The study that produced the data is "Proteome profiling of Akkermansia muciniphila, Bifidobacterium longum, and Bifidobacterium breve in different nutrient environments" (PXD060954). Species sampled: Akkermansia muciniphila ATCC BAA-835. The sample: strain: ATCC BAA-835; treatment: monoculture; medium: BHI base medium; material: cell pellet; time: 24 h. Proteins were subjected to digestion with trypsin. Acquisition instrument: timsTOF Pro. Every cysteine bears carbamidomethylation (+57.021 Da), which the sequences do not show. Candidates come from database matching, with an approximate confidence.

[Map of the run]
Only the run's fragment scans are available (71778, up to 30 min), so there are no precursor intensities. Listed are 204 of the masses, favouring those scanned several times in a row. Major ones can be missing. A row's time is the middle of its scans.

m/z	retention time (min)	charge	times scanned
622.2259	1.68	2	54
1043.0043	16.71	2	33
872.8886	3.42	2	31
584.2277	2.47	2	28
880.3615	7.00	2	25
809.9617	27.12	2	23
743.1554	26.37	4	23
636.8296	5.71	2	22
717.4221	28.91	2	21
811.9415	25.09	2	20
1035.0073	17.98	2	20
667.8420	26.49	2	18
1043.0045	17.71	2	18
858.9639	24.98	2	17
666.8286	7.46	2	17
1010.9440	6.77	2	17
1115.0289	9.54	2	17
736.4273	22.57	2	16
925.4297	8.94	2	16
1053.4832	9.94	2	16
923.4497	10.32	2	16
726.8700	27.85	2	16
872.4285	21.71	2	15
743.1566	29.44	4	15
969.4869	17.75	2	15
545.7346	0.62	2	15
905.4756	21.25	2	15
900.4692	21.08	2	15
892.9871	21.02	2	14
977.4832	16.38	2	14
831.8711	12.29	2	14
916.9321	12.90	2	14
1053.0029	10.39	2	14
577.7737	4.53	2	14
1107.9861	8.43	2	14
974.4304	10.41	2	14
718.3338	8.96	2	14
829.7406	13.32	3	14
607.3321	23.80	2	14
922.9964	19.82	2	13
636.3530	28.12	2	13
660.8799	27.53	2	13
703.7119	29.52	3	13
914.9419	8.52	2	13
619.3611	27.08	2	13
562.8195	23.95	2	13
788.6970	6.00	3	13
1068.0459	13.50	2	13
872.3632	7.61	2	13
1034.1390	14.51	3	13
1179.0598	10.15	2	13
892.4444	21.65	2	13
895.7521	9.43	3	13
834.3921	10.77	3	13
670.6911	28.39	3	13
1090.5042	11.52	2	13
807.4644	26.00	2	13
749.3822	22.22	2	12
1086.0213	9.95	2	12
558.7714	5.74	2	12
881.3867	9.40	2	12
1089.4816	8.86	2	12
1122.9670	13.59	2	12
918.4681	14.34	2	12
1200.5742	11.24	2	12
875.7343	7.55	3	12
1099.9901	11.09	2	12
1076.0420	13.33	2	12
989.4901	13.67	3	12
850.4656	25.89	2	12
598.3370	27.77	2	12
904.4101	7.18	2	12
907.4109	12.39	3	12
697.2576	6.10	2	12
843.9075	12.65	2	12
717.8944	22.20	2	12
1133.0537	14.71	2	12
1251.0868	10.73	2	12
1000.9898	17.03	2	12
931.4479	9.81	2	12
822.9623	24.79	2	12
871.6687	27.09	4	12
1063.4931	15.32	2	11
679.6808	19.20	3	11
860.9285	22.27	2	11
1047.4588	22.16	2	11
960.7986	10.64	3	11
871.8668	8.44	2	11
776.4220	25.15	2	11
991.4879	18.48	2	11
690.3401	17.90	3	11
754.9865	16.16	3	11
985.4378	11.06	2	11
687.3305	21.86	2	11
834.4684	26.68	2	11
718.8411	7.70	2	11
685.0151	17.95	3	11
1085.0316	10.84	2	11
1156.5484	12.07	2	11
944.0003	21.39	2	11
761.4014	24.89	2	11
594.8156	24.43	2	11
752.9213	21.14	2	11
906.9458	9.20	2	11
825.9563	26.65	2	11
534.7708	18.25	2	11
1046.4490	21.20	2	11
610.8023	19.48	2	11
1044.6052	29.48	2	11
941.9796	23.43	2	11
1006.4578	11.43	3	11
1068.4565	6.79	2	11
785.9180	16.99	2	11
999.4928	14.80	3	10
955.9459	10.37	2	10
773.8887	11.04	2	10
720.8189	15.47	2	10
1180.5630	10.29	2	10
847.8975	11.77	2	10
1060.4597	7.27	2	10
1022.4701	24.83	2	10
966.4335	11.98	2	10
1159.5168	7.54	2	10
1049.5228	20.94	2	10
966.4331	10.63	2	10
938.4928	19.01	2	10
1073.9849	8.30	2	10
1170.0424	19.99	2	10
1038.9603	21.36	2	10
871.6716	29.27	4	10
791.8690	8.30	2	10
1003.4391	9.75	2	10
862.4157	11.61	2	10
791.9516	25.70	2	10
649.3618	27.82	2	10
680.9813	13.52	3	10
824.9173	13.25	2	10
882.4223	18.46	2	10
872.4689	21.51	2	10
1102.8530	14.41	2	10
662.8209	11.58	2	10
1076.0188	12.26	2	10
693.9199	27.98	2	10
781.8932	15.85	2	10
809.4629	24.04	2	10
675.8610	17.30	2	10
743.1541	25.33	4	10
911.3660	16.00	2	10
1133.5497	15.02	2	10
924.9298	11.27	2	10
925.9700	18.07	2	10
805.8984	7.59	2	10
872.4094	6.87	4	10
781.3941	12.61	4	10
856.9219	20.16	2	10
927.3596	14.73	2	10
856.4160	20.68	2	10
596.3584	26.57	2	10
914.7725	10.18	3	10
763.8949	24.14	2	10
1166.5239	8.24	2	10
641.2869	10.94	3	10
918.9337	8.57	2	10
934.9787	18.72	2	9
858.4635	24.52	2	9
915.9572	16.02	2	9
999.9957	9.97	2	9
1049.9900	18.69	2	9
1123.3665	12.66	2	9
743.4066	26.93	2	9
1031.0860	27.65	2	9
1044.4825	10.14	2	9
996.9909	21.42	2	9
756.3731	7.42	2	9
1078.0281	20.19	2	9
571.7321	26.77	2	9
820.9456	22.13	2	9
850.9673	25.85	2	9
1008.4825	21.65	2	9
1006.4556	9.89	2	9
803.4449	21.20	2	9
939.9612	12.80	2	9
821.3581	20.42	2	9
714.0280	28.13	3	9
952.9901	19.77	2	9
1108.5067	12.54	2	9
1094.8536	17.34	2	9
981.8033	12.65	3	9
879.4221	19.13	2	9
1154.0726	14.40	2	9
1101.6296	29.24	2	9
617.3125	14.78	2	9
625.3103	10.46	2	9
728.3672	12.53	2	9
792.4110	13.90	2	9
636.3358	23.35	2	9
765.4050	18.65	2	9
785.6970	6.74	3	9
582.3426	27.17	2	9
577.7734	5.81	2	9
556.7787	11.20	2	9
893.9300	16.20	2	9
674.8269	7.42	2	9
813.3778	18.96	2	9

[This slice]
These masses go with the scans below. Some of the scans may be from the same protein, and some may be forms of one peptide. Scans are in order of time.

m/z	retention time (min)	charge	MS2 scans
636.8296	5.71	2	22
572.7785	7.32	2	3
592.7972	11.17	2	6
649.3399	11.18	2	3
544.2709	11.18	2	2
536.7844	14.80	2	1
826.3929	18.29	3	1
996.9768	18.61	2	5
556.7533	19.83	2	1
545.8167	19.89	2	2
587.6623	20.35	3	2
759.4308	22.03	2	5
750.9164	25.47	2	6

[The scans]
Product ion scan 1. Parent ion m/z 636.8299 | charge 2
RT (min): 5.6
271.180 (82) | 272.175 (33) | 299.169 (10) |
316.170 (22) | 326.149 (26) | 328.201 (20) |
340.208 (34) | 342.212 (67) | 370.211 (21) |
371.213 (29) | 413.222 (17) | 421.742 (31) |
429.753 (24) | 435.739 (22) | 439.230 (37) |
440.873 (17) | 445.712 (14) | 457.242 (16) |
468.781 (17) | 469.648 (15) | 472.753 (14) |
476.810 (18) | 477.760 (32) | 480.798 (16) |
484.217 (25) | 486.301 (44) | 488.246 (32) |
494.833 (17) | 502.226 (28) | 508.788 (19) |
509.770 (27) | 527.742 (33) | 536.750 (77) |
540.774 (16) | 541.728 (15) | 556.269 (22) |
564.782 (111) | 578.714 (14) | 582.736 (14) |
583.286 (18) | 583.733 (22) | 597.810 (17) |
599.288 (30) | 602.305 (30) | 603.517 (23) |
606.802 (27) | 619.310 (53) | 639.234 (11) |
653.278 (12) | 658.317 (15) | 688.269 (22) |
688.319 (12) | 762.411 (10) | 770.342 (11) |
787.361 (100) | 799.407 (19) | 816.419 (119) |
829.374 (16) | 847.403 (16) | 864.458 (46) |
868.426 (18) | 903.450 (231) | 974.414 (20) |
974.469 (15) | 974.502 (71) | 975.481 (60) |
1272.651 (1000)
Candidate peptides: {"AAGVASGSGEPNKK": "90%"}
Source protein: Large ribosomal subunit protein uL11 (rplK, B2UQY6)
Peak assignments:
y4 486.301
y8 816.419
y9 +S 903.450
y10 +A 974.502
b4 299.169
b5 +A 370.211
b6 +S 457.242
b9 +GSG 658.317
b10 +E 787.361
y8-NH3 799.407
b6-H2O 439.230
b8-H2O 583.286
a4 271.180
a5 342.212
precursor 1272.651

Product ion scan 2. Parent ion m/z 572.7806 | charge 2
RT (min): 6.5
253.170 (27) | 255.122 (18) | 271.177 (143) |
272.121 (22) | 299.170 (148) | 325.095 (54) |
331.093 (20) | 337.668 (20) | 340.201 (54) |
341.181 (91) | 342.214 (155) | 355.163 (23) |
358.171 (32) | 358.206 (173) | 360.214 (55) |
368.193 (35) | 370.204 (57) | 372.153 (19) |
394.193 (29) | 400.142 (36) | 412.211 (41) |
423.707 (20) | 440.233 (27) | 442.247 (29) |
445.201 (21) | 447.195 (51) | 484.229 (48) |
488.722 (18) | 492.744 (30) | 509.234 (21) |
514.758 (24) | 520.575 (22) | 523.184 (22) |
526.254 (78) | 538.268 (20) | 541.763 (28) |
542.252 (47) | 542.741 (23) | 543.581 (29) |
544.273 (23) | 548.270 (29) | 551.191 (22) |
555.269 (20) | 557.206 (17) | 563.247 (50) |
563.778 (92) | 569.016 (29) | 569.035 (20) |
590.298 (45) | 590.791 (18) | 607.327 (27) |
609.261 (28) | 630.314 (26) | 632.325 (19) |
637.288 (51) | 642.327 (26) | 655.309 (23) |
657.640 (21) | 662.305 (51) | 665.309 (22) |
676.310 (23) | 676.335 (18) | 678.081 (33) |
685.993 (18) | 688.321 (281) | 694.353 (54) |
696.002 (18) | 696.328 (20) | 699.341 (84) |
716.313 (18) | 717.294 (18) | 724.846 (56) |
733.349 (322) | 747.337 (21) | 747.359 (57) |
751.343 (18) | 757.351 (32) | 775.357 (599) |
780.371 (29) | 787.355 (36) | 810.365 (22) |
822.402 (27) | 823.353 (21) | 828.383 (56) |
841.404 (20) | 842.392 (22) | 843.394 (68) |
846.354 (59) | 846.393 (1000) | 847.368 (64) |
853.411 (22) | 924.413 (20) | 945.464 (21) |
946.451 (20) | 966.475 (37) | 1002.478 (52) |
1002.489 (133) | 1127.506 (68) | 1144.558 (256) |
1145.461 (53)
Compared with scan 1, this peptide measures about 128.10 Da lighter. Shared peaks include that scan's b4, b5 and b10. Shifted by that mass: scan 1's y4 to 358.206 (y3 here), y8 to 688.321 (y7 here), y9 to 775.357 (y8 here), y10 to 846.393 (y9 here).
Candidate peptides: {"AAGVASGSGEPNK": "99%"}
Source protein: Large ribosomal subunit protein uL11 (rplK, B2UQY6)
Peak assignments:
y3 +PNK 358.206
y5 +GE 544.273
y7 +GS 688.321
y8 +S 775.357
y9 +A 846.393
y9^2 423.707
y10 +V 945.464
y11 +G 1002.489
b4 299.170
b5 +A 370.204
b10 787.355
y3-NH3 341.181
y5-H2O 526.254
y8-H2O 757.351
y9-H2O 828.383
y11-H2O^2 492.744
a4 271.177
a5 342.214
precursor-H2O^2 563.778
precursor 1144.558

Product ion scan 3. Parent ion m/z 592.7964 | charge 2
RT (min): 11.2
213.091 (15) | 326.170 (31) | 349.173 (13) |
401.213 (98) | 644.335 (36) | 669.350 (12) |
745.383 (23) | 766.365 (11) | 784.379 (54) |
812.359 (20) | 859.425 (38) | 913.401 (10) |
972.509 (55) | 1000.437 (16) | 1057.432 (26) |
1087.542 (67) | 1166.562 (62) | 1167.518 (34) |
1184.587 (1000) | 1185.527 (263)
Candidate peptides: {"PDLNTKDPER": "99%"}
Source protein: Large ribosomal subunit protein uL11 (rplK, B2UQY6)
Peak assignments:
y3 +PER 401.213
y5 +KD 644.335
y6 +T 745.383
y7 +N 859.425
y8 +L 972.509
y9 +D 1087.542
b3 +PDL 326.170
b6 +NTK 669.350
b7 +D 784.379
b7-H2O 766.365
precursor 1184.587

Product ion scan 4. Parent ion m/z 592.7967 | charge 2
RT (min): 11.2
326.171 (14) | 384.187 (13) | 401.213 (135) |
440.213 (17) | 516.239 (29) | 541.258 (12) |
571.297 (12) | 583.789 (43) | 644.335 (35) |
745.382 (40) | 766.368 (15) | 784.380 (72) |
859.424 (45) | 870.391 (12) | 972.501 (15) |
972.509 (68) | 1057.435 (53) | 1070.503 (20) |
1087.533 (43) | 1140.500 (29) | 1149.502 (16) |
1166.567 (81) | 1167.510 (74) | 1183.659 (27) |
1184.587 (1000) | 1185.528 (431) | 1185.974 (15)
Same precursor as scan 3 and at about the same time. Recurring here: scan 3's b3, b7, y3, y5, y6, y7, y8 and y9.
Candidate peptides: {"PDLNTKDPER": "99%"}
Source protein: Large ribosomal subunit protein uL11 (rplK, B2UQY6)
Peak assignments:
y3 +PER 401.213
y4 +D 516.239
y5 +K 644.335
y6 +T 745.382
y7 +N 859.424
y8 +L 972.509
y9 +D 1087.533
b3 +PDL 326.171
b4 +N 440.213
b5 +T 541.258
b7 +KD 784.380
y3-NH3 384.187
y9-NH3 1070.503
b7-H2O 766.368
precursor-H2O^2 583.789
precursor 1184.587

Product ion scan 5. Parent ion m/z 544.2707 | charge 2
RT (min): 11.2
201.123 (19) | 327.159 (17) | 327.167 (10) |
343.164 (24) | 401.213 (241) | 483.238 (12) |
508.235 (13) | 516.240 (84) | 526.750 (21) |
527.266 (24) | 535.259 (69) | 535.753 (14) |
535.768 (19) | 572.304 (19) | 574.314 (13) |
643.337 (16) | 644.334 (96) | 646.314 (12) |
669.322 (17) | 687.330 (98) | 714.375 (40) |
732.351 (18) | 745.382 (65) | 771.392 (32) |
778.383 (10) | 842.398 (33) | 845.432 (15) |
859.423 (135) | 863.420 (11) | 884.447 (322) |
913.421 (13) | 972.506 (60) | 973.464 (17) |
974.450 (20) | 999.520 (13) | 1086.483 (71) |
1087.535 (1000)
Relative to scan 3, this peptide measures about 97.05 Da lighter. Recurring here: scan 3's y3, y5, y6, y7 and y8. Shifted by that mass: scan 3's b6 to 572.304 (b5 here), b7 to 687.330 (b6 here).
Candidate peptides: {"DLNTKDPER": "99%"}
Source protein: Large ribosomal subunit protein uL11 (rplK, B2UQY6)
Peak assignments:
y3 +PER 401.213
y4 +D 516.240
y5 +K 644.334
y6 +T 745.382
y7 +N 859.423
y8 +L 972.506
b3 +DLN 343.164
b5 +TK 572.304
b6 +D 687.330
b8 +PE 913.421
y7-NH3 842.398
b6-H2O 669.322
a2 201.123
precursor-NH3^2 535.753
precursor 1087.535

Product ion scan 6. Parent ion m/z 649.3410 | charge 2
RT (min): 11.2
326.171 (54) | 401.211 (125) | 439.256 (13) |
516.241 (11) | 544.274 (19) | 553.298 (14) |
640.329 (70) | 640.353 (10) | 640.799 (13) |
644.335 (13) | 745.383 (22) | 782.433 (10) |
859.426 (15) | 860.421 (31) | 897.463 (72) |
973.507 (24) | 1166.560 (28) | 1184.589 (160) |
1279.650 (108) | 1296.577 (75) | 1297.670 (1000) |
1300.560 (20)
Against scan 4, the neutral mass is about 113.09 Da heavier. The peaks in common include that scan's y3, y4, y5, y6 and y7. Moved by the same mass: scan 4's b3 to 439.256 (b4 here), b4 to 553.298 (b5 here), b7 to 897.463 (b8 here).
Candidate peptides: {"LPDLNTKDPER": "99%"}
Source protein: Large ribosomal subunit protein uL11 (rplK, B2UQY6)
Peak assignments:
y3 +PER 401.211
y4 +D 516.241
y5 +K 644.335
y6 +T 745.383
y7 +N 859.426
y9^2 +DL 544.274
y10 +P 1184.589
b3 +LPD 326.171
b4 +L 439.256
b5 +N 553.298
b7 +TK 782.433
b8 +D 897.463
precursor-H2O^2 640.329
precursor 1297.670

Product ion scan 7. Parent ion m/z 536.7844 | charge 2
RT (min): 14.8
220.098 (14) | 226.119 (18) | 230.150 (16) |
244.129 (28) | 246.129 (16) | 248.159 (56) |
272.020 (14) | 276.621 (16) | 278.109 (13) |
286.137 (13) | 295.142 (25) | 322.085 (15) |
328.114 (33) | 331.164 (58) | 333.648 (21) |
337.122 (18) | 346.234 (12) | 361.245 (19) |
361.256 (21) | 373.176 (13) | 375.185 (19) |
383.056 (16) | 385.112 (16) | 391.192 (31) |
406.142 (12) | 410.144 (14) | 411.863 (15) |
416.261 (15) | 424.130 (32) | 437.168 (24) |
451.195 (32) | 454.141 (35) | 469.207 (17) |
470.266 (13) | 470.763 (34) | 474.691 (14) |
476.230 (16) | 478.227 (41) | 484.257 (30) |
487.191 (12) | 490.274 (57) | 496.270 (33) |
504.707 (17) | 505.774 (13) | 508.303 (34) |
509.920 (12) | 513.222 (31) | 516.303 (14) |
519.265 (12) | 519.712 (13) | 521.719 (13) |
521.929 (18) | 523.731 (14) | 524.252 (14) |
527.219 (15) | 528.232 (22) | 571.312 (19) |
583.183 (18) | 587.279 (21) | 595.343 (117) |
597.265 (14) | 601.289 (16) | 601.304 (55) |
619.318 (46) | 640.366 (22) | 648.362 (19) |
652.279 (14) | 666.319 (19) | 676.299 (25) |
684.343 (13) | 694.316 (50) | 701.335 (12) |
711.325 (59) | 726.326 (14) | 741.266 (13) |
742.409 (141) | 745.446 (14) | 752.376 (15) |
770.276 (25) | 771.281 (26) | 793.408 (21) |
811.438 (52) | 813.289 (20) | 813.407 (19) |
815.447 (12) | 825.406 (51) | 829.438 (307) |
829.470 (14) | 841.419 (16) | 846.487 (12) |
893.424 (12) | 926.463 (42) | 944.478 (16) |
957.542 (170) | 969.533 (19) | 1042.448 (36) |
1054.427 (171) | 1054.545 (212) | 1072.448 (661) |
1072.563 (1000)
Candidate peptides: {"DKSFSFITK": "99%"}
Source protein: Large ribosomal subunit protein uL11 (rplK, B2UQY6)
Peak assignments:
y2 +TK 248.159
y3 +I 361.245
y4 +F 508.303
y5 +S 595.343
y6 +F 742.409
y7 +S 829.438
y8 +K 957.542
b2 +DK 244.129
b3 +S 331.164
b4 +F 478.227
b7 +SFI 825.406
b8 +T 926.463
y2-H2O 230.150
y7-H2O 811.438
y8-H2O^2 470.266
y8-NH3^2 470.763
b2-H2O 226.119
b6-H2O 694.316
precursor 1072.563
internal SFSF 469.207

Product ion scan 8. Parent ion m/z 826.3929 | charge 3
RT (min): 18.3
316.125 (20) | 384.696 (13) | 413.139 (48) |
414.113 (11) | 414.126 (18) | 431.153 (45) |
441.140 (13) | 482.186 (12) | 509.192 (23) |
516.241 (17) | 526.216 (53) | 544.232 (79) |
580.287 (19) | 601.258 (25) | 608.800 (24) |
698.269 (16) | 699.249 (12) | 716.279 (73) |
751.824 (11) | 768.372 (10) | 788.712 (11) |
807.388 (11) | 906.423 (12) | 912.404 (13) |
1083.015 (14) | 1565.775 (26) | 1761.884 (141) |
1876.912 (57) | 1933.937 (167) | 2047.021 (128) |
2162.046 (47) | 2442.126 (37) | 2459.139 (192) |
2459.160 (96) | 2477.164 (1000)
Candidate peptides: {"GGNSDLGDPVYSVGHGVVTYAADAR": "90%"}
Source protein: Peptidase M23 (Amuc_0391, B2UNB8)
Peak assignments:
y11^2 580.287
y12^2 +G 608.800
y15 +YSV 1565.775
y17 +PV 1761.884
y18 +D 1876.912
y19 +G 1933.937
y20 +L 2047.021
y21 +D 2162.046
y24^3 +GNS 807.388
b4 316.125
b5 +D 431.153
b6 +L 544.232
b7 +G 601.258
b8 +D 716.279
b10 +PV 912.404
b19^2 906.423
b5-H2O 413.139
b5-NH3 414.126
b6-H2O 526.216
b8-H2O 698.269
b8-NH3 699.249
a6 516.241
precursor 2477.164

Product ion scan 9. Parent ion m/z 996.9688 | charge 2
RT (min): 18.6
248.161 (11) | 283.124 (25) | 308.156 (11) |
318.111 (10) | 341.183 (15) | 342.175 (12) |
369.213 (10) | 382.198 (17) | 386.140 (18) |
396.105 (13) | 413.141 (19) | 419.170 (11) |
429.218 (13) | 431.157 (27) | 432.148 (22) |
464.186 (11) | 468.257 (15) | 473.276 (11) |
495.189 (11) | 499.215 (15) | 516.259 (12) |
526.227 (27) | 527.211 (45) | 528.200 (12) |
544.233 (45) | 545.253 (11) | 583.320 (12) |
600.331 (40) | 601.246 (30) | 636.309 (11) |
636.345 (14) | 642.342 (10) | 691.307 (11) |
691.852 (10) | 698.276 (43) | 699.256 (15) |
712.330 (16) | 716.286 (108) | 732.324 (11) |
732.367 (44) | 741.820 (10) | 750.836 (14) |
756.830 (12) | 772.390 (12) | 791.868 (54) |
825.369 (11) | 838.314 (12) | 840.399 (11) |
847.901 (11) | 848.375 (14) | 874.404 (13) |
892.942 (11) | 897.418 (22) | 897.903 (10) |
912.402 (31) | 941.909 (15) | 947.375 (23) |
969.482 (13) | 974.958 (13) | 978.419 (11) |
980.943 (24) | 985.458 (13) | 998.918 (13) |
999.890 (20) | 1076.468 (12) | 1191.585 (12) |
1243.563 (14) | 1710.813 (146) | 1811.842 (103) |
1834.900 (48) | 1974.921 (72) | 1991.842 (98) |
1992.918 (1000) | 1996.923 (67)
Against scan 8, this peptide measures about 484.23 Da lighter. The peaks in common include that scan's b5, b6, b7, b8 and b10.
Candidate peptides: {"GGNSDLGDPVYSVGHGVVTY": "99%"}
Source protein: Peptidase M23 (Amuc_0391, B2UNB8)
Peak assignments:
y2 +TY 283.124
y3 +V 382.198
y7 732.367
b5 431.157
b6 +L 544.233
b7 +G 601.246
b8 +D 716.286
b10 +PV 912.402
b16^2 756.830
b18 +VV 1710.813
b19 +T 1811.842
b5-H2O 413.141
b6-H2O 526.227
b6-NH3 527.211
b8-H2O 698.276
b8-NH3 699.256
b13-H2O 1243.563
b19-H2O^2 897.418
b19-NH3^2 897.903
precursor 1992.918

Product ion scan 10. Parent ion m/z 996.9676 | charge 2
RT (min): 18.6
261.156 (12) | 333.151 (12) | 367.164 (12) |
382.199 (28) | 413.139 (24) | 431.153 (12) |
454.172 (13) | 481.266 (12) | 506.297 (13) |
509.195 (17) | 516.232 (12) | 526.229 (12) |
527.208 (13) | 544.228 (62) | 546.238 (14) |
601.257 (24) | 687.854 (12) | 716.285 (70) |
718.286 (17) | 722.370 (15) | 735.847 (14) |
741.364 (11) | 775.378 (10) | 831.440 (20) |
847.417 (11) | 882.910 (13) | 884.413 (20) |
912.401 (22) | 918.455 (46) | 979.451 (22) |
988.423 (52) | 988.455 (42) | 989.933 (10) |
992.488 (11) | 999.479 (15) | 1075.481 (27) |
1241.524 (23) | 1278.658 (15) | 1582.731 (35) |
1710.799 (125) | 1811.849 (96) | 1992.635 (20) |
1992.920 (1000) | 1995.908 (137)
Same precursor as scan 9 and at about the same time. Recurring here: that scan's b5, b6, b7, b8, b10, b18, b19 and y3.
Candidate peptides: {"GGNSDLGDPVYSVGHGVVTY": "99%"}
Source protein: Peptidase M23 (Amuc_0391, B2UNB8)
Peak assignments:
y3 +VTY 382.199
y4 +V 481.266
y8 831.440
y9 +S 918.455
y17^2 882.910
b5 431.153
b6 +L 544.228
b7 +G 601.257
b8 +D 716.285
b10 +PV 912.401
b11 +Y 1075.481
b18 1710.799
b19 +T 1811.849
b5-H2O 413.139
b6-H2O 526.229
b6-NH3 527.208
a10 884.413
precursor-NH3^2 988.455
precursor 1992.920

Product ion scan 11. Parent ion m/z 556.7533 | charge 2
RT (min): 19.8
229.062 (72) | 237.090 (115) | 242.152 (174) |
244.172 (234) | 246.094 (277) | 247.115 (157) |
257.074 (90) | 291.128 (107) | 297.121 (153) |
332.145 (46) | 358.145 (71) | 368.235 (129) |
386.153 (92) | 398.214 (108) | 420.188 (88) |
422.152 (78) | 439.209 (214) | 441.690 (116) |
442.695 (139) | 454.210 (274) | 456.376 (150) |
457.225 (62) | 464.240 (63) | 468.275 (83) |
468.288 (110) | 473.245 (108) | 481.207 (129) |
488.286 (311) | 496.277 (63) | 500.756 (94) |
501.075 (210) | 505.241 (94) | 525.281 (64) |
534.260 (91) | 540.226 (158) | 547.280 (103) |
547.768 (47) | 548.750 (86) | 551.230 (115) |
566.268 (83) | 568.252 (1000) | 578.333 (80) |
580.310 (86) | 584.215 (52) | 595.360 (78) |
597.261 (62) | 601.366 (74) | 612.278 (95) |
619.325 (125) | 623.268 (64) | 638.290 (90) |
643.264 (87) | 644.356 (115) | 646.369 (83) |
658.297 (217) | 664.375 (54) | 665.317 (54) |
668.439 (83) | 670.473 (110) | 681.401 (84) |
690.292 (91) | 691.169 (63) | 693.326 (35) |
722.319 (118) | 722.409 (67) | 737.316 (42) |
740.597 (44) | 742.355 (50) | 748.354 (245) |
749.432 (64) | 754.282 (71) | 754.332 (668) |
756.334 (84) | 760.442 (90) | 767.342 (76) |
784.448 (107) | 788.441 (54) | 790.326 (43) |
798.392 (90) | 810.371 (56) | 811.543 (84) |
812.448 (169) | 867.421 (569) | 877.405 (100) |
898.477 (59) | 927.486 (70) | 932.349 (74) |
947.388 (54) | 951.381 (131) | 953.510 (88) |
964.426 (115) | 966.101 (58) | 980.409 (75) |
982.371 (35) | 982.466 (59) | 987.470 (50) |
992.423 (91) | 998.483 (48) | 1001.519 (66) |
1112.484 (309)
Candidate peptides: {"MNLWNFCK": "99%"}
Source protein: Acyltransferase 3 (Amuc_0773, B2UQ73)
Peak assignments:
y3 +FCK 454.210
y4 +N 568.252
y5 +W 754.332
y6 +L 867.421
b2 +MN 246.094
y4-NH3 551.230
y5-NH3 737.316
y7-NH3 964.426
b2-NH3 229.062

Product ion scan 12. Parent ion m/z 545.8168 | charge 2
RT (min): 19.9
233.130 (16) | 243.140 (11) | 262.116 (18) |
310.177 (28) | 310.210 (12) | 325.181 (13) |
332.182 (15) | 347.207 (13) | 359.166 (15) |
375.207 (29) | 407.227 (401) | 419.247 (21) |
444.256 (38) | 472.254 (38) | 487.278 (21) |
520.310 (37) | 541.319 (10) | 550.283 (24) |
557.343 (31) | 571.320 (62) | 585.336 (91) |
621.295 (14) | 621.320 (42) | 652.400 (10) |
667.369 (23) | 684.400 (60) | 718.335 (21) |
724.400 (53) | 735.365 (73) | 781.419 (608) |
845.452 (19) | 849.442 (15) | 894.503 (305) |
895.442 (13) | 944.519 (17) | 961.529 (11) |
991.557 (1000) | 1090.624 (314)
Candidate peptides: {"VPIGGFLPYK": "99%"}
Source protein: Peptidase M23 (Amuc_0391, B2UNB8)
Peak assignments:
y2 +YK 310.177
y3 +P 407.227
y4 +L 520.310
y5 +F 667.369
y6 +G 724.400
y7 +G 781.419
y8 +I 894.503
y9 +P 991.557
b3 +VPI 310.210
b6 +GGF 571.320
b7 +L 684.400
b9 +PY 944.519
precursor 1090.624
internal GGF 262.116
internal PIGGF 472.254
internal PIGGFL 585.336

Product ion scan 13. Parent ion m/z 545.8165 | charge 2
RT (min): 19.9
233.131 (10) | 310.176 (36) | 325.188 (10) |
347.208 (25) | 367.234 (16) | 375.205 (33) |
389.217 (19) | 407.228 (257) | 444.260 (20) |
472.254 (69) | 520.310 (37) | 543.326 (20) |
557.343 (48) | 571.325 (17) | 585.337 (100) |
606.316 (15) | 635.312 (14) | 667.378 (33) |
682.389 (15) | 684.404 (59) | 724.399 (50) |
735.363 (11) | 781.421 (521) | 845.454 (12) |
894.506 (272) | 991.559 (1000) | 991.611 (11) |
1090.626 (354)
Same precursor as scan 12 and at about the same time. Recurring here: scan 12's y2, y3, y4, y5, y6, y7, y8 and y9.
Candidate peptides: {"VPIGGFLPYK": "99%"}
Source protein: Peptidase M23 (Amuc_0391, B2UNB8)
Peak assignments:
y2 +YK 310.176
y3 +P 407.228
y4 +L 520.310
y5 +F 667.378
y6 +G 724.399
y7 +G 781.421
y8 +I 894.506
y9 +P 991.559
b4 367.234
b6 +GF 571.325
b7 +L 684.404
y3-H2O 389.217
a6 543.326
precursor 1090.626
internal PIGG 325.188
internal IGGF 375.205
internal PIGGF 472.254
internal PIGGFL 585.337

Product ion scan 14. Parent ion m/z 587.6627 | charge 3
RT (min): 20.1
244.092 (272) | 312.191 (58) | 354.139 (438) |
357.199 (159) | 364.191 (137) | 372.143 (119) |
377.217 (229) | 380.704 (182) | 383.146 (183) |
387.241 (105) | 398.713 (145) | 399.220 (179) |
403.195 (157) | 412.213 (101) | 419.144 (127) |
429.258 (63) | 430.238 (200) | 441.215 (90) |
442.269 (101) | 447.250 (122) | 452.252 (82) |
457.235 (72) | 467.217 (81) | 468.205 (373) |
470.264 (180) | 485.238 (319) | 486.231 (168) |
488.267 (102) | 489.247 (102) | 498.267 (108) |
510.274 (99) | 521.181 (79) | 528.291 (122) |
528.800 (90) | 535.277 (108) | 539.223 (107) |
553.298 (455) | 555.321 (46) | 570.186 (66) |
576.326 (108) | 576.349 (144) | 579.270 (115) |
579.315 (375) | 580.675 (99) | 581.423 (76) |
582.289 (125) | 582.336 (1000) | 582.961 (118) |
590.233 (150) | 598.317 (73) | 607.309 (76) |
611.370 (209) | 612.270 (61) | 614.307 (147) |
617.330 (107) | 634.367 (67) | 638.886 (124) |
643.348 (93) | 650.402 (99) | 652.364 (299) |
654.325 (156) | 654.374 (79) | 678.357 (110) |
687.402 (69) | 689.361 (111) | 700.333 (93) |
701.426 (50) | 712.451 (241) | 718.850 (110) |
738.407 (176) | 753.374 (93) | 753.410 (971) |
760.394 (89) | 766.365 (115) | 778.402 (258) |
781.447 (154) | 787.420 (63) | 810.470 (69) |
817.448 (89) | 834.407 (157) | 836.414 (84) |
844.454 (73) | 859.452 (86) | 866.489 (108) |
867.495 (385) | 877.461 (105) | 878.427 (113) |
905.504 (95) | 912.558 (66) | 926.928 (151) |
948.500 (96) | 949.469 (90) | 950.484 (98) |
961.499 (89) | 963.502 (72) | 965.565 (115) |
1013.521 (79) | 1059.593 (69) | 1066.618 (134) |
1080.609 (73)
Candidate peptides: {"QAGDLLPTVITVYKDK": "99%"}
Source protein: Large ribosomal subunit protein uL11 (rplK, B2UQY6)
Peak assignments:
y4 553.298
y5 +V 652.364
y6 +T 753.410
y6^2 377.217
y7 +I 866.489
y8 +V 965.565
y9 +T 1066.618
y10^2 +P 582.336
y11^2 +L 638.886
y14^2 +GDL 781.447
b5 485.238
b6 +L 598.317
y4-H2O 535.277
y5-H2O 634.367
b4-H2O 354.139
b5-H2O 467.217
b5-NH3 468.205
b7-NH3 678.357
b8-H2O 778.402
b9-H2O 877.461
internal AGD 244.092
internal LPT 312.191

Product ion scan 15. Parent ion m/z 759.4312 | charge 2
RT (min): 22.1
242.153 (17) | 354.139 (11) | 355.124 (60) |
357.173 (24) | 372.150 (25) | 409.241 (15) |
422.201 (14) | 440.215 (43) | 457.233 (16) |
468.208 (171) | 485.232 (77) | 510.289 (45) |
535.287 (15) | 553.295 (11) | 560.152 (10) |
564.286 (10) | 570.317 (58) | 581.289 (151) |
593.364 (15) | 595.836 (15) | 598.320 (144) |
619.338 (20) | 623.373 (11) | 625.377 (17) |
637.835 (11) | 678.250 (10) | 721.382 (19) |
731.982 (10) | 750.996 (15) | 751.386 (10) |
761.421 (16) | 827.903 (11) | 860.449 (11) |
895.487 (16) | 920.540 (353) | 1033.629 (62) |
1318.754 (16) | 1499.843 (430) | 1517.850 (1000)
Relative to scan 14, the neutral mass is about 243.12 Da lighter. The peaks in common include that scan's b5 and b6. Shifted by that mass: scan 14's y5 to 409.241 (y3 here), y6 to 510.289 (y4 here), y7 to 623.373 (y5 here).
Candidate peptides: {"QAGDLLPTVITVYK": "99%"}
Source protein: Large ribosomal subunit protein uL11 (rplK, B2UQY6)
Peak assignments:
y3 +VYK 409.241
y4 +T 510.289
y5 +I 623.373
y8 +PTV 920.540
y9 +L 1033.629
y12 +GDL 1318.754
b4 372.150
b5 +L 485.232
b6 +L 598.320
b9 +PTV 895.487
b4-H2O 354.139
b4-NH3 355.124
b5-NH3 468.208
b6-NH3 581.289
precursor 1517.850
internal AGDL 357.173

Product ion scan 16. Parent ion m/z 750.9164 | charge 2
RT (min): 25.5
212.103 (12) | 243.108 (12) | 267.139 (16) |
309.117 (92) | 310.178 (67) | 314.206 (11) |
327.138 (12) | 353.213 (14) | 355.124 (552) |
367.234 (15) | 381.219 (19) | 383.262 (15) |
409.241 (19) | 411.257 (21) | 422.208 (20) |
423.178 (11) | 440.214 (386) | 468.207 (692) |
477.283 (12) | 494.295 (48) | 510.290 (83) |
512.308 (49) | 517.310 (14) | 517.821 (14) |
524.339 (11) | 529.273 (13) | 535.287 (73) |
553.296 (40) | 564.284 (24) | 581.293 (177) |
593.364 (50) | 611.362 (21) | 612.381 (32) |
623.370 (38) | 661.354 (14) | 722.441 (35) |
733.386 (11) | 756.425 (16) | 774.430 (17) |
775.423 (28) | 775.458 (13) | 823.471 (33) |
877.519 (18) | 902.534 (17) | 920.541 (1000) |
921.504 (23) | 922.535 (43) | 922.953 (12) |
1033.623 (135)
Against scan 15, this peptide measures about 17.03 Da lighter. The peaks in common include that scan's y3, y4, y5, y8 and y9. Moved by the same mass: scan 15's b4 to 355.124, b5 to 468.207, b6 to 581.293.
Candidate peptides: {"(-17.03)-QAGDLLPTVITVYK": "99%"}
Source protein: Large ribosomal subunit protein uL11 (rplK, B2UQY6)
Peak assignments:
y2 +YK 310.178
y3 +V 409.241
y4 +T 510.290
y5 +I 623.370
y6 +V 722.441
y8 +PT 920.541
y9 +L 1033.623
y9^2 517.310
b4 355.124
b5 +L 468.207
b6 +L 581.293
y8-H2O 902.534
a3 212.103
a5 440.214
a6 553.296
internal TVI 314.206
internal LPTV 411.257
internal PTVIT 512.308

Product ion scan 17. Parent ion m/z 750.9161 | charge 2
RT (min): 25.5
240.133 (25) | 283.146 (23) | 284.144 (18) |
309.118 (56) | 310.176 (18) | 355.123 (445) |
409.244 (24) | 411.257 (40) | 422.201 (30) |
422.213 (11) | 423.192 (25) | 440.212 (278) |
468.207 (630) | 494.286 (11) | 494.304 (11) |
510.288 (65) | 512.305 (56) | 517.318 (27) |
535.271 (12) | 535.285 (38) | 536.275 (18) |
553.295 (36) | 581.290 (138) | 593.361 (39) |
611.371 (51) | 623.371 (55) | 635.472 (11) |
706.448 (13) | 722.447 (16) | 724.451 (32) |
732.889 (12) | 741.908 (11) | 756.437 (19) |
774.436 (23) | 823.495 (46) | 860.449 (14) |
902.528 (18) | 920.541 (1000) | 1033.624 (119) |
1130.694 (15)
The same precursor as scan 16 and at about the same time. Recurring here: scan 16's y2, y3, y4, y5, y6, y8, y9 and y9^2.
Candidate peptides: {"(-17.03)-QAGDLLPTVITVYK": "99%"}
Source protein: Large ribosomal subunit protein uL11 (rplK, B2UQY6)
Peak assignments:
y2 +YK 310.176
y3 +V 409.244
y4 +T 510.288
y5 +I 623.371
y6 +V 722.447
y7 +T 823.495
y8 +P 920.541
y9 +L 1033.624
y9^2 517.318
b4 355.123
b5 +L 468.207
b6 +L 581.290
y8-H2O 902.528
b9-H2O 860.449
a5 440.212
a6 553.295
precursor-H2O^2 741.908
internal LPTV 411.257
internal PTVIT 512.305
internal PTVITV 611.371

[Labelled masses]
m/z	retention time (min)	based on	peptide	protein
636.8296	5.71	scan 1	AAGVASGSGEPNKK	rplK
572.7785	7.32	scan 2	AAGVASGSGEPNK	rplK
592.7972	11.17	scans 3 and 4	PDLNTKDPER	rplK
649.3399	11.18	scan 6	LPDLNTKDPER	rplK
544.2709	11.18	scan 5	DLNTKDPER	rplK
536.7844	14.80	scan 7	DKSFSFITK	rplK
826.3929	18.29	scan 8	GGNSDLGDPVYSVGHGVVTYAADAR	Peptidase M23 (B2UNB8)
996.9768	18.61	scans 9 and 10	GGNSDLGDPVYSVGHGVVTY	Peptidase M23 (B2UNB8)
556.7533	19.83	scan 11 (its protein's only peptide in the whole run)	MNLWNFCK	Acyltransferase 3 (B2UQ73) (rests on one peptide)
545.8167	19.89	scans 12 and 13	VPIGGFLPYK	Peptidase M23 (B2UNB8)
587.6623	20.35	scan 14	QAGDLLPTVITVYKDK	rplK
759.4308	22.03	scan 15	QAGDLLPTVITVYK	rplK
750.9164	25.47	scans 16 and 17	(-17.03)-QAGDLLPTVITVYK	rplK

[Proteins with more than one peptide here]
- Scans 1, 2, 3, 4, 5, 6, 7, 14, 15, 16 and 17: 8 peptides of Large ribosomal subunit protein uL11 (rplK, B2UQY6). These scans cover residues 49-71, 82-95 and 113-123 of its 142 residues.
- Scans 8, 9, 10, 12 and 13: 3 peptides of Peptidase M23 (Amuc_0391, B2UNB8). These scans cover residues 79-103 and 211-220 of its 225 residues.